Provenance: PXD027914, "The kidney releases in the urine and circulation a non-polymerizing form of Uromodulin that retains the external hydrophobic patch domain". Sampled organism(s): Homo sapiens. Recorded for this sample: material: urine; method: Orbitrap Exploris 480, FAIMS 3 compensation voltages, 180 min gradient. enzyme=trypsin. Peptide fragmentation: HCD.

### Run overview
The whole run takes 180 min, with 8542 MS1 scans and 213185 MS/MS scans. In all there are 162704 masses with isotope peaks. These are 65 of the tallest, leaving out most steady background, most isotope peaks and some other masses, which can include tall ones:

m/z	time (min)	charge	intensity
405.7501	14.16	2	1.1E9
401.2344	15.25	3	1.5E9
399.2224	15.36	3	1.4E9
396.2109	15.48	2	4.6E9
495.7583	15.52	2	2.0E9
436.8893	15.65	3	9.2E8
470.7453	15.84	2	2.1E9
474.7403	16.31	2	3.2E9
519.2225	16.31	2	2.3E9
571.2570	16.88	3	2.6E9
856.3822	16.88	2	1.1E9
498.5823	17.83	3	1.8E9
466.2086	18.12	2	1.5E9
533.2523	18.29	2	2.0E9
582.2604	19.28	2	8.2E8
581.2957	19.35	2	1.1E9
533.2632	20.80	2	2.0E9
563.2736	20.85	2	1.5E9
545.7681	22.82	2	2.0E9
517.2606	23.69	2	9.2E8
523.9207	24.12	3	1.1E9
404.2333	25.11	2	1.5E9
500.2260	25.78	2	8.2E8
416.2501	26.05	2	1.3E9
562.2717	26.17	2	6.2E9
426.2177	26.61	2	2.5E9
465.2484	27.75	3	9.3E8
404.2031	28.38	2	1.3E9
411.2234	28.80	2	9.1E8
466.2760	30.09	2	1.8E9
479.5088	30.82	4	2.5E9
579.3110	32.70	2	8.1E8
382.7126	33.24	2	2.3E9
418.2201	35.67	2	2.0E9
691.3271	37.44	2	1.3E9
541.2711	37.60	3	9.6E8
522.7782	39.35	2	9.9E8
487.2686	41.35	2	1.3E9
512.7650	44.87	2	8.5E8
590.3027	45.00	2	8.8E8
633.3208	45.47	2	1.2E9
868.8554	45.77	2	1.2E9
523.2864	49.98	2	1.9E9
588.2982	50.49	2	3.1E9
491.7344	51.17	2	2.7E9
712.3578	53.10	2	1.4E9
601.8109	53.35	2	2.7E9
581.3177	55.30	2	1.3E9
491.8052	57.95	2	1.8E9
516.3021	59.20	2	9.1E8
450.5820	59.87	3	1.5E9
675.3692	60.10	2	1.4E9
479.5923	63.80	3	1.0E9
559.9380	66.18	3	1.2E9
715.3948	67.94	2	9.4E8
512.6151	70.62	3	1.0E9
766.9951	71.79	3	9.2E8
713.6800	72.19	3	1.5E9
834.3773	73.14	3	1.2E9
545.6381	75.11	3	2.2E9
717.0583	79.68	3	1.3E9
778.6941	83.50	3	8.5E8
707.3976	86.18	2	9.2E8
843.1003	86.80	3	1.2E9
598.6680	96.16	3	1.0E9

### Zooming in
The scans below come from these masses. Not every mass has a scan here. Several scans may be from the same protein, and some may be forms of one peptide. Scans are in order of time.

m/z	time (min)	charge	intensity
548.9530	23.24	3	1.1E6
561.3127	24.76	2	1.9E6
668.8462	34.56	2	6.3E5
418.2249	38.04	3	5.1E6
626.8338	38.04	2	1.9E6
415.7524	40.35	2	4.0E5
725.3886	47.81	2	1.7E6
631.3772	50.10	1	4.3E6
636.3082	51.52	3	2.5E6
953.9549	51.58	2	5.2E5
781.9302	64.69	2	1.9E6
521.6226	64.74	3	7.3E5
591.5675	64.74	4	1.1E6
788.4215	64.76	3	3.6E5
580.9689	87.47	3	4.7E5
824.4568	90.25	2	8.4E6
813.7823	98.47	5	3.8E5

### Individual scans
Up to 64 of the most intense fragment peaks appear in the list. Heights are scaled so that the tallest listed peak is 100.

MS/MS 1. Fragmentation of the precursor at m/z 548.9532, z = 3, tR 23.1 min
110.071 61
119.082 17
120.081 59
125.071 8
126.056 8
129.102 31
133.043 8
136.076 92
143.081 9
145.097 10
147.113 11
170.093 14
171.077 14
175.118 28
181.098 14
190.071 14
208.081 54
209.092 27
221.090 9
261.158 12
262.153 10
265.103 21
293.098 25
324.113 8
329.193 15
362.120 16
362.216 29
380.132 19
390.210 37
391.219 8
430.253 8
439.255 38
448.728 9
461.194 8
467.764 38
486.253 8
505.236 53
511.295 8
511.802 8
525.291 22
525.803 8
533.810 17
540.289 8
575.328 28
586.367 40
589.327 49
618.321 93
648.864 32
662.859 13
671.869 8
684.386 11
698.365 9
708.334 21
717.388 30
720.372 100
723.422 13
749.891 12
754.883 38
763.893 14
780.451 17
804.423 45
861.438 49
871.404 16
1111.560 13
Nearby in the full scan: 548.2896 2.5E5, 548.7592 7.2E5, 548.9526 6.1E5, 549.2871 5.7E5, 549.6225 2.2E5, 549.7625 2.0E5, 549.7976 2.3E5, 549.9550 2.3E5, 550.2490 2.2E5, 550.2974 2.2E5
Peak assignments: y8++ (505.236), b3 +TAR (329.193), b5++ +PP (262.153), b9++ (525.291), b10++ +Q (589.327), b11++ +F (662.859), y13-NH3++ (763.893), b13-NH3++ (754.883), a2 (145.097), Imm-F (120.081)
Match: TARPPLREQQFNST (prob. 80%); alternatively another sequence or form (prob. 20%)

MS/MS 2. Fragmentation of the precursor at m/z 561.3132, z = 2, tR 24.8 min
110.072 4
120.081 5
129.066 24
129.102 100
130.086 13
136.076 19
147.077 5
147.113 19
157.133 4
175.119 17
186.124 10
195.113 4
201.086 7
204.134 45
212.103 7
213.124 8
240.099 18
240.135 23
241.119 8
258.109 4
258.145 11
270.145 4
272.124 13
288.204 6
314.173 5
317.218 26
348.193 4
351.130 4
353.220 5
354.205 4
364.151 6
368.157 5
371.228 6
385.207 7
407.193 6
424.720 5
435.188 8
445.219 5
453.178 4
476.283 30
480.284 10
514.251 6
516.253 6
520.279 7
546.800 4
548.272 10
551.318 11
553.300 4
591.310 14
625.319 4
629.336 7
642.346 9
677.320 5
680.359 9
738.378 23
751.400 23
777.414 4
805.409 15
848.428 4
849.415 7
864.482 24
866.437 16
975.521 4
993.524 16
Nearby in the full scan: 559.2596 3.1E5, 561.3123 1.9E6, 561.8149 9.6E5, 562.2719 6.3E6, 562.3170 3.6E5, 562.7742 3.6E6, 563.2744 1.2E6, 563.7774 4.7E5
Peak assignments: y1 +K (147.113), y2 +G (204.134), y3 +L (317.218), y4 +Y (480.284), y5 +A (551.318), y6 +E (680.359), y7 +A (751.400), y8 +I (864.482), y9 +E (993.524), b2 +KE (258.145), b3 +I (371.228), b6 +AEA (642.346), b7 +Y (805.409), b9 +LG (975.521), y1-H2O (129.102), y1-NH3 (130.086), y2-H2O (186.124), b2-H2O (240.135), b2-NH3 (241.119), b3-H2O (353.220), b3-NH3 (354.205), b5-H2O (553.300), b6-NH3 (625.319), a7 (777.414), int. AE (201.086), int. AEA (272.124), int. EIA (314.173), int. AYL (348.193), int. EAY (364.151), int. IAEA (385.207), int. AEAY (435.188), Imm-Y (136.076)
Match: KEIAEAYLGK (prob. 99%)
From: Heat shock cognate 71 kDa protein (HSPA8, P11142)

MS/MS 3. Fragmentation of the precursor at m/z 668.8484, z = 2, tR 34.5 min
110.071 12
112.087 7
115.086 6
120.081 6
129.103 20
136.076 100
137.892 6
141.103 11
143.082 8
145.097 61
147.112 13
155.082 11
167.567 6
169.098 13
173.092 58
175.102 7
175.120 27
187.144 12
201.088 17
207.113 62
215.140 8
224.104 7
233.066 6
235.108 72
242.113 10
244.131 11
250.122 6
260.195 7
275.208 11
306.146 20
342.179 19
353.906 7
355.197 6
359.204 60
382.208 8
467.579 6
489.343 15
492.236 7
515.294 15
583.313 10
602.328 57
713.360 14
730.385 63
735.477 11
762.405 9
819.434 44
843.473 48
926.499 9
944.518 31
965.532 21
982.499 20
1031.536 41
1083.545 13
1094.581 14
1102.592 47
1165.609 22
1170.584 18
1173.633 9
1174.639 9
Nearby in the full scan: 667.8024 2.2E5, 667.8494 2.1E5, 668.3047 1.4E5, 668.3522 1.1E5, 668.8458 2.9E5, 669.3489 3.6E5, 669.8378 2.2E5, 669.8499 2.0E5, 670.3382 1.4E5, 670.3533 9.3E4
Peak assignments: y1 +R (175.120), y3 +PS (359.204), y5 +GV (515.294), y6 +S (602.328), y7 +Q (730.385), y8 +L (843.473), y9 +T (944.518), y11 +AS (1102.592), y12 +A (1173.633), b2 +YA (235.108), b3 +A (306.146), y3-NH3 (342.179), y7-NH3 (713.360), y9-H2O (926.499), a2 (207.113), int. AA-CO (115.086), int. AA (143.082), int. TL-CO (187.144), int. TL (215.140), int. SGV (244.131), Imm-R-NH3 (112.087), Imm-Y (136.076), y12 13C (1174.639)
Match: YAASTLQSGVPSR (prob. 99%)
From: Immunoglobulin kappa variable 1-27 (IGKV1-27, A0A075B6S5) (or a close relative)

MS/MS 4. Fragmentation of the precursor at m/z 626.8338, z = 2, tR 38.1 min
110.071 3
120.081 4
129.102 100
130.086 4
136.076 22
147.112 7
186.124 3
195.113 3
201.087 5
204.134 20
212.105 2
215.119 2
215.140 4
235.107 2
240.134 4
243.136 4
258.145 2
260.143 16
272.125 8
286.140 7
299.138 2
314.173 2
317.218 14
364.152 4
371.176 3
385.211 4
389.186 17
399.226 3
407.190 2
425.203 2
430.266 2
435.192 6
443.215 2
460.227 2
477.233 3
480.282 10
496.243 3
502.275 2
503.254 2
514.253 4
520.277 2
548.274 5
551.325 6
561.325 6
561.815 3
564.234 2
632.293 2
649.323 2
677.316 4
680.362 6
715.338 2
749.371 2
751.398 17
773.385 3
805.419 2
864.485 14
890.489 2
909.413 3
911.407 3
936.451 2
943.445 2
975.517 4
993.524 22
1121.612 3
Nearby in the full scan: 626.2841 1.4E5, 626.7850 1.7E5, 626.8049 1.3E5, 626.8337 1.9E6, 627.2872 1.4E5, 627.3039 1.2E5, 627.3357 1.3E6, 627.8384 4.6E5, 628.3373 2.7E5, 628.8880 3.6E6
Against scan 2, this peptide measures about 131.04 Da heavier. The peaks in common include that scan's y2, y3, y4, y5, y6, y7, y8 and y9. Shifted by that mass: scan 2's b2 to 389.186 (b3 here), b3 to 502.275 (b4 here), b6 to 773.385 (b7 here), b7 to 936.451 (b8 here).
Peak assignments: y1 +K (147.112), y2 +G (204.134), y3 +L (317.218), y4 +Y (480.282), y5 +A (551.325), y6 +E (680.362), y7 +A (751.398), y8 +I (864.485), y9 +E (993.524), y10 +K (1121.612), b2 +MK (260.143), b3 +E (389.186), b4 +I (502.275), b7 +AEA (773.385), b8 +Y (936.451), y1-H2O (129.102), y1-NH3 (130.086), y2-H2O (186.124), y9-H2O (975.517), b3-H2O (371.176), int. AE (201.087), int. EI-CO (215.140), int. AY (235.107), int. KE-H2O (240.134), int. EI (243.136), int. KE (258.145), int. AEA (272.125), int. EIA (314.173), int. EAY (364.152), int. IAEA (385.211), int. EIAE (443.215), int. EAYL (477.233), Imm-Y (136.076)
Match: MKEIAEAYLGK (prob. 99%)
From: Heat shock cognate 71 kDa protein (HSPA8, P11142)

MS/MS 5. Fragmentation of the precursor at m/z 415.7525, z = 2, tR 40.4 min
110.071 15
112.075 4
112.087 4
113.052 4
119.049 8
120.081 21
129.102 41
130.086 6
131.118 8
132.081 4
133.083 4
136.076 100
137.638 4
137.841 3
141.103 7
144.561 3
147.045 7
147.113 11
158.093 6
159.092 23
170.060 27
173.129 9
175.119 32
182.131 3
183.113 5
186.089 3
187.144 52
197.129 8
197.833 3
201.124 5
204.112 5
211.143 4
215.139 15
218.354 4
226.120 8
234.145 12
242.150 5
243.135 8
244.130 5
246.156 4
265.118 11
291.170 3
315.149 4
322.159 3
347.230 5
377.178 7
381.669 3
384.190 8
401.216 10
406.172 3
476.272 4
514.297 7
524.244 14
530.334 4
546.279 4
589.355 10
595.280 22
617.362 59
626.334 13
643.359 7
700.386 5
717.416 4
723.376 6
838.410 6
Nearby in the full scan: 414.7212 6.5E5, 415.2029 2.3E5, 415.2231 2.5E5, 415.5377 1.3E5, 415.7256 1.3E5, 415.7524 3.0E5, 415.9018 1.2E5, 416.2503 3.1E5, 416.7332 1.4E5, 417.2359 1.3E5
Peak assignments: y1 +K (147.113), y2 +S (234.145), y3 +L (347.230), y4 +E (476.272), y5 +L (589.355), y6 +Q (717.416), b2 +LQ (242.150), y1-H2O (129.102), y1-NH3 (130.086), y6-NH3 (700.386)
Match: LQLELSK (prob. 90%)
From: Prelamin-A/C (LMNA, P02545) (or a close relative)

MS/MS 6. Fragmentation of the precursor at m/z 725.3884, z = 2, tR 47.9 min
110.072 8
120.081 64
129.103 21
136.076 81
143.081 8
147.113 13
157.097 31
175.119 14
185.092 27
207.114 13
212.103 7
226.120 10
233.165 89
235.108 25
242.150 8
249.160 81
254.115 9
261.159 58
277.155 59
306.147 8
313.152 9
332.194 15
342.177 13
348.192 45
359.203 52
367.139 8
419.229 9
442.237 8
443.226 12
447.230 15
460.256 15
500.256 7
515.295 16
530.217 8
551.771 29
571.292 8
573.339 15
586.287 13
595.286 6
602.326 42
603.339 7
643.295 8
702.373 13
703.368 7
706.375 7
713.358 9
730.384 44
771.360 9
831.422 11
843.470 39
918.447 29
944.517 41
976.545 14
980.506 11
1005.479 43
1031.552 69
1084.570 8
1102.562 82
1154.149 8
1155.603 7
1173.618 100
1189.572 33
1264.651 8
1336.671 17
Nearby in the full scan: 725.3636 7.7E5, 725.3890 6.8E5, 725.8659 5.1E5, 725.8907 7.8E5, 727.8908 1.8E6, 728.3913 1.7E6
Against scan 3, this peptide measures about 113.08 Da heavier. The peaks in common include scan 3's y1, y3, y5, y6, y7, y8, y9 and y12. Moved by the same mass: that scan's b2 to 348.192 (b3 here), b3 to 419.229 (b4 here).
Peak assignments: y1 +R (175.119), y3 +PS (359.203), y5 +GV (515.295), y6 +S (602.326), y7 +Q (730.384), y8 +L (843.470), y9 +T (944.517), y10 +S (1031.552), y12 +AA (1173.618), b2 +IY (277.155), b3 +A (348.192), b4 +A (419.229), y3-NH3 (342.177), y7-NH3 (713.358), y11-H2O (1084.570), y12-H2O (1155.603), b8-NH3 (831.422), a2 (249.160), int. GV-CO (129.103), int. AA (143.081), int. GV (157.097), int. PS (185.092), int. YA-CO (207.114), int. YA (235.108), int. LQ (242.150), int. YAA (306.147), Imm-Y (136.076)
Match: IYAASTLQSGVPSR (prob. 99%)
From: Immunoglobulin kappa variable 1-27 (IGKV1-27, A0A075B6S5) (or a close relative)

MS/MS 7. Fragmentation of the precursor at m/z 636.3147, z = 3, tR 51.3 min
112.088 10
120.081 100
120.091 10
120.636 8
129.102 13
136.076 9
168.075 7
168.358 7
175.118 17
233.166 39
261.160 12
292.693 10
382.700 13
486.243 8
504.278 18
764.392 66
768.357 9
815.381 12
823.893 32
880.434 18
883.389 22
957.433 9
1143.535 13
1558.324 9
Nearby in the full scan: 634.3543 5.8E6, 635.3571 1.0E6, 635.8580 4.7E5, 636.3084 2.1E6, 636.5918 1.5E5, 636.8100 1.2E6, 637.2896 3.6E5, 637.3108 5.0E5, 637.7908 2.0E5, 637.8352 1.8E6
Peak assignments: y1 +R (175.118), y4 +EVT (504.278), y6 +PY (764.392), y6++ (382.700), y14++ (823.893), y15++ +L (880.434), b2 +FL (261.160), b10 (1143.535), y14-NH3++ (815.381), a2 (233.166), Imm-R-NH3 (112.088), Imm-F (120.081), Imm-Y (136.076)
Match: FLNSRPTPDDPYEVTR (prob. 90%)
From: N-acyl-aromatic-L-amino acid amidohydrolase (carboxylate-forming) (ACY3, Q96HD9)

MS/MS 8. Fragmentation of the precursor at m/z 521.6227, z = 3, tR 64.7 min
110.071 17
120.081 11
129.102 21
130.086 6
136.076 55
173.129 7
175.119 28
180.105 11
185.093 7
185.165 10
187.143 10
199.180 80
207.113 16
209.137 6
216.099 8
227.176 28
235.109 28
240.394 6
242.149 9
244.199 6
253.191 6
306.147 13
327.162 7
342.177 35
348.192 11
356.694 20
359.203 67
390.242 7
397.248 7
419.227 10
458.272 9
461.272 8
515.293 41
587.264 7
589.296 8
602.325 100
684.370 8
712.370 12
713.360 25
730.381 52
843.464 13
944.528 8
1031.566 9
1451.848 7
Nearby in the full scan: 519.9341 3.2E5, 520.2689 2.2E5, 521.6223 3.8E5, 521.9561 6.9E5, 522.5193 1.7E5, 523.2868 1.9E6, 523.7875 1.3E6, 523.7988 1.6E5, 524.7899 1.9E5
Against scan 6, this peptide measures about 113.08 Da heavier. The peaks in common include scan 6's y1, y3, y5, y6, y7, y8 and y9. Moved by the same mass: scan 6's b2 to 390.242 (b3 here), b3 to 461.272 (b4 here).
Peak assignments: y1 +R (175.119), y3 +PS (359.203), y3++ (180.105), y4 +V (458.272), y5 +G (515.293), y6 +S (602.325), y7 +Q (730.381), y8 +L (843.464), y9 +T (944.528), b2 +LI (227.176), b3 +Y (390.242), b4 +A (461.272), y3-NH3 (342.177), y7-H2O (712.370), y7-NH3 (713.360), y7-H2O++ (356.694), a2 (199.180), int. PS (185.093), int. YA-CO (207.113), int. QS (216.099), int. YA (235.109), int. LQ (242.149), int. YAA (306.147), int. IYA (348.192), int. IYAA (419.227), Imm-Y (136.076)
Match: LIYAASTLQSGVPSR (prob. 99%)
From: Immunoglobulin kappa variable 1-27 (IGKV1-27, A0A075B6S5) (or a close relative)

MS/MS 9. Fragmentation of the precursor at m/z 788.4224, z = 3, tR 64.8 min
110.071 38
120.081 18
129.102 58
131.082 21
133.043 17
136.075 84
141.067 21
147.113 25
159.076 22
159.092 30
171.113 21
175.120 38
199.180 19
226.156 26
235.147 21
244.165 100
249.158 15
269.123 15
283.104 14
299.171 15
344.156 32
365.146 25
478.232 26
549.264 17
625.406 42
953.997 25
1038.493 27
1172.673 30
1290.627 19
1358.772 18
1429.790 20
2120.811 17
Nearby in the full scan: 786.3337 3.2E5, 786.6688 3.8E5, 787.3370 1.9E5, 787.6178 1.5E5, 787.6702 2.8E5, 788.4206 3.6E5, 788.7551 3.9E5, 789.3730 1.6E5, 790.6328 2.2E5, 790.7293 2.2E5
Peak assignments: y1 +K (147.113), y2 +P (244.165), y6 (625.406), y10 (1172.673), y11 +W (1358.772), y12 +A (1429.790), y16++ (953.997), b2 +AS (159.076), b4 +QG (344.156), y1-H2O (129.102), y2-H2O (226.156), b2-H2O (141.067), b3-H2O (269.123), a2 (131.082), int. GI (171.113), int. QGI (299.171), int. SNY (365.146), int. ISNY (478.232), Imm-Y (136.075), Imm-W (159.092)
Match: ASQGISNYLAWYQQKPGKVPK (prob. 90%)
From: Immunoglobulin kappa variable 1-27 (IGKV1-27, A0A075B6S5)

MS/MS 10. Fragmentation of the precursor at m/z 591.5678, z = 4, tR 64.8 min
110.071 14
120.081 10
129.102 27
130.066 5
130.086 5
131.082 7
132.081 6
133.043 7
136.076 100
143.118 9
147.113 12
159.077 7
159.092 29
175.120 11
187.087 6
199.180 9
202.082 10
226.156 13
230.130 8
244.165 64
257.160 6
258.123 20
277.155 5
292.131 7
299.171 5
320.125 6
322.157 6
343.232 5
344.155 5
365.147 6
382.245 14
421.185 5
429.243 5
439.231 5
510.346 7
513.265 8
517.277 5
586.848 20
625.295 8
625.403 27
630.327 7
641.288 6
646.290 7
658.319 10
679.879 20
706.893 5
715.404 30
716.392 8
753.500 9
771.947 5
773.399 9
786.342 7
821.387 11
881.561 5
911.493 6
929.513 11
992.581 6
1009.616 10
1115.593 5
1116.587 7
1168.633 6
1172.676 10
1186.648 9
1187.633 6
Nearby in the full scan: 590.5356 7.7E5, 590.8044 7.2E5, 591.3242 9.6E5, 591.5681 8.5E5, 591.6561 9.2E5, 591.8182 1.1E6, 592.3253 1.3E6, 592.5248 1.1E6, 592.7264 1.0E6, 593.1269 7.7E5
Same neutral mass as scan 9, in a different charge state and at about the same time. Recurring here: scan 9's b2, b4, y1, y2, y6 and y10.
Peak assignments: y1 +K (147.113), y2 +P (244.165), y3 +V (343.232), y6 +PGK (625.403), y7 +K (753.500), y8 +Q (881.561), y9 +Q (1009.616), y10 +Y (1172.676), y10++ (586.848), y11++ +W (679.879), y12++ +A (715.404), y13++ +L (771.947), b2 +AS (159.077), b4 +QG (344.155), b7 +ISN (658.319), b8 +Y (821.387), y1-H2O (129.102), y1-NH3 (130.086), y2-H2O (226.156), y9-NH3 (992.581), y12-NH3++ (706.893), b5-H2O (439.231), b7-NH3 (641.288), a2 (131.082), int. SN (202.082), int. AW-CO (230.130), int. QK (257.160), int. AW (258.123), int. YL (277.155), int. YQ (292.131), int. QGI (299.171), int. SNY (365.147), int. PGKV (382.245), int. AWY (421.185), Imm-Y (136.076), Imm-W (159.092)
Match: ASQGISNYLAWYQQKPGKVPK (prob. 99%)
From: Immunoglobulin kappa variable 1-27 (IGKV1-27, A0A075B6S5)

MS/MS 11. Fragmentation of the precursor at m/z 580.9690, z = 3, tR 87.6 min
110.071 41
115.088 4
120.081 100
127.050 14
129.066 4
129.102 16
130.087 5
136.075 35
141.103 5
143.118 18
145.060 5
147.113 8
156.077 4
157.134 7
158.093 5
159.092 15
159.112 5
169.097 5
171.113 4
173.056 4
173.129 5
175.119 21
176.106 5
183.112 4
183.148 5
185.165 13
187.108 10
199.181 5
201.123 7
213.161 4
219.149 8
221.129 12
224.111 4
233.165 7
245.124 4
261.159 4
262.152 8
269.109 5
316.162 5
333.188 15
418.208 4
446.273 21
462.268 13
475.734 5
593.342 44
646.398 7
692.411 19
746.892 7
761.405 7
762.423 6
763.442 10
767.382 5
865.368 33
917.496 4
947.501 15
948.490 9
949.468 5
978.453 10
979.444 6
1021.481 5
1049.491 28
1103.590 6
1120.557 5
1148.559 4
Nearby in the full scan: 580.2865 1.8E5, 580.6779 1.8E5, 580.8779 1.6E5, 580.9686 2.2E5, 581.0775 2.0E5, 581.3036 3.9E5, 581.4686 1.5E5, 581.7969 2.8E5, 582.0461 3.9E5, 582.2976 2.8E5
Peak assignments: y1 +R (175.119), y2 +S (262.152), y3 +A (333.188), y4 +L (446.273), y5 +F (593.342), y6 +V (692.411), y7 +A (763.442), y13++ (746.892), b7 (865.368), b8 +L (978.453), b9 +A (1049.491), b10 +V (1148.559), y1-NH3 (158.093), y2-NH3 (245.124), y3-NH3 (316.162), a2 (221.129), a10 (1120.557), int. AV-CO (143.118), int. AV (171.113), int. FL-CO (233.165), int. FL (261.159), Imm-F (120.081)
Match: TFTRDEDLAVFLASR (prob. 99%)
From: Protein amnionless (AMN, Q9BXJ7)

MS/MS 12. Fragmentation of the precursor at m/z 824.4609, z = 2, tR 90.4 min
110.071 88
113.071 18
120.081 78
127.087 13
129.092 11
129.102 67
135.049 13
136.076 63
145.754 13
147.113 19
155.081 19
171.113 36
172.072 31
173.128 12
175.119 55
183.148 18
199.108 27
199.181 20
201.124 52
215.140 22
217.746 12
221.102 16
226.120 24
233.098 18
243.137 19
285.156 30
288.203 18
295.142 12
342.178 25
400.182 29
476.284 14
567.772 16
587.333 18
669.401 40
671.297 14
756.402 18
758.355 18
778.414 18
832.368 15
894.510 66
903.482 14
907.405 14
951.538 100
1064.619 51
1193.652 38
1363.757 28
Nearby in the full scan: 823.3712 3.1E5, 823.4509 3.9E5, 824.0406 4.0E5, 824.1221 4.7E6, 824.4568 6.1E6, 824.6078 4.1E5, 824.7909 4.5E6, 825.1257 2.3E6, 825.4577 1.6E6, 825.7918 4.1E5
Peak assignments: y1 +R (175.119), y2 +L (288.203), y6 (669.401), y8 +PQ (894.510), y9 +G (951.538), y10 +L (1064.619), y11 +E (1193.652), y13 +GL (1363.757), b2 +NG (172.072), b3 +L (285.156), b4 +G (342.178)
Match: NGLGLELGPQPQGVLR (prob. 99%)
From: N-acyl-aromatic-L-amino acid amidohydrolase (carboxylate-forming) (ACY3, Q96HD9)

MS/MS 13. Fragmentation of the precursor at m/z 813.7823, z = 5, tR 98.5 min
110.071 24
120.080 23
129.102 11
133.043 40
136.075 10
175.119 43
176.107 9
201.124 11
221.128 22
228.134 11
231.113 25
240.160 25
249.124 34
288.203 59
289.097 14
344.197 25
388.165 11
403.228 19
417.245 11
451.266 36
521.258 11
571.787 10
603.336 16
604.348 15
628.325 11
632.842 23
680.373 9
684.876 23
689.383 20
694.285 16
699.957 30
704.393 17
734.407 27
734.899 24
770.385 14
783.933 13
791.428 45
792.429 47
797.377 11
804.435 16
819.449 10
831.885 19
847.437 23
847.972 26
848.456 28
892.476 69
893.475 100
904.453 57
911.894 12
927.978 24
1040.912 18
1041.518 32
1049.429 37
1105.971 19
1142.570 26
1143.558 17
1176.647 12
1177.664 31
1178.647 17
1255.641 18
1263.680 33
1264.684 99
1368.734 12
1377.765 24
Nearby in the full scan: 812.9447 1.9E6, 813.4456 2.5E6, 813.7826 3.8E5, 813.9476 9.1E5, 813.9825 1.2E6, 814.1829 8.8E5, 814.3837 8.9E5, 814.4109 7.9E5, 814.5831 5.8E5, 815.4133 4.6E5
Peak assignments: y1 +R (175.119), y3 +LE (417.245), y7 (847.437), y8 +G (904.453), y9 +H (1041.518), y9++ (521.258), y10 +T (1142.570), y10++ (571.787), y11 +L (1255.641), y11++ (628.325), y12 +L (1368.734), y12++ (684.876), y13++ +V (734.407), y14++ +V (783.933), y15++ +A (819.449), y16++ +G (847.972), y17++ +C[Carbamidomethyl] (927.978), b15++ (831.885), b16++ +C[Carbamidomethyl] (911.894), b18++ +C[Carbamidomethyl]D (1049.429), b18+++ (699.957), b19++ +L (1105.971), b18-NH3++ (1040.912), a1 (133.043), int. GAV (228.134), int. C[Carbamidomethyl]GA (289.097), int. C[Carbamidomethyl]GAV (388.165), Imm-H (110.071), Imm-F (120.080)
Match: C[Carbamidomethyl]PQAAC[Carbamidomethyl]HSALRPQGQC[Carbamidomethyl]C[Carbamidomethyl]DLC[Carbamidomethyl]GAVVLLTHGPAFDLER (prob. 90%)
From: Protein amnionless (AMN, Q9BXJ7)

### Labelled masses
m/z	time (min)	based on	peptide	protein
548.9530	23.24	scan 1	TARPPLREQQFNST (uncertain)	-
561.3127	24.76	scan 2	KEIAEAYLGK	HSPA8
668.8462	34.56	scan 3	YAASTLQSGVPSR	IGKV1-27 (or a close relative)
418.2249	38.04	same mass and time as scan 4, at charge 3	MKEIAEAYLGK	HSPA8
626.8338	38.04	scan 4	MKEIAEAYLGK	HSPA8
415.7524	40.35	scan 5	LQLELSK	LMNA (or a close relative)
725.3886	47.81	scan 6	IYAASTLQSGVPSR	IGKV1-27 (or a close relative)
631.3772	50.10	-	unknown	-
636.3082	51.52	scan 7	FLNSRPTPDDPYEVTR	ACY3
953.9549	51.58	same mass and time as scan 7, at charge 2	FLNSRPTPDDPYEVTR	ACY3
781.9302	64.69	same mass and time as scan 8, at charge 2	LIYAASTLQSGVPSR	IGKV1-27 (or a close relative)
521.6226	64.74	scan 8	LIYAASTLQSGVPSR	IGKV1-27 (or a close relative)
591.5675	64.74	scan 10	ASQGISNYLAWYQQKPGKVPK	IGKV1-27
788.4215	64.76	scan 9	ASQGISNYLAWYQQKPGKVPK	IGKV1-27
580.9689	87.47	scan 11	TFTRDEDLAVFLASR	AMN
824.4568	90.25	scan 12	NGLGLELGPQPQGVLR	ACY3
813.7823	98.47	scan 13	C[Carbamidomethyl]PQAAC[Carbamidomethyl]HSALRPQGQC[Carbamidomethyl]C[Carbamidomethyl]DLC[Carbamidomethyl]GAVVLLTHGPAFDLER	AMN

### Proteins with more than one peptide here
- Scans 2 and 4: 2 peptides of Heat shock cognate 71 kDa protein (HSPA8, P11142). These scans cover residues 127-137 of its 646 residues.
- Scans 3, 6, 8, 9 and 10: 4 peptides of Immunoglobulin kappa variable 1-27 (IGKV1-27, A0A075B6S5). These scans cover residues 47-67 and 69-83 of its 117 residues. 3 of the peptides could also come from a close relative.
- Scans 7 and 12: 2 peptides of N-acyl-aromatic-L-amino acid amidohydrolase (carboxylate-forming) (ACY3, Q96HD9). These scans cover residues 77-92 and 173-188 of its 319 residues.
- Scans 11 and 13: 2 peptides of Protein amnionless (AMN, Q9BXJ7). These scans cover residues 172-186 and 234-269 of its 453 residues.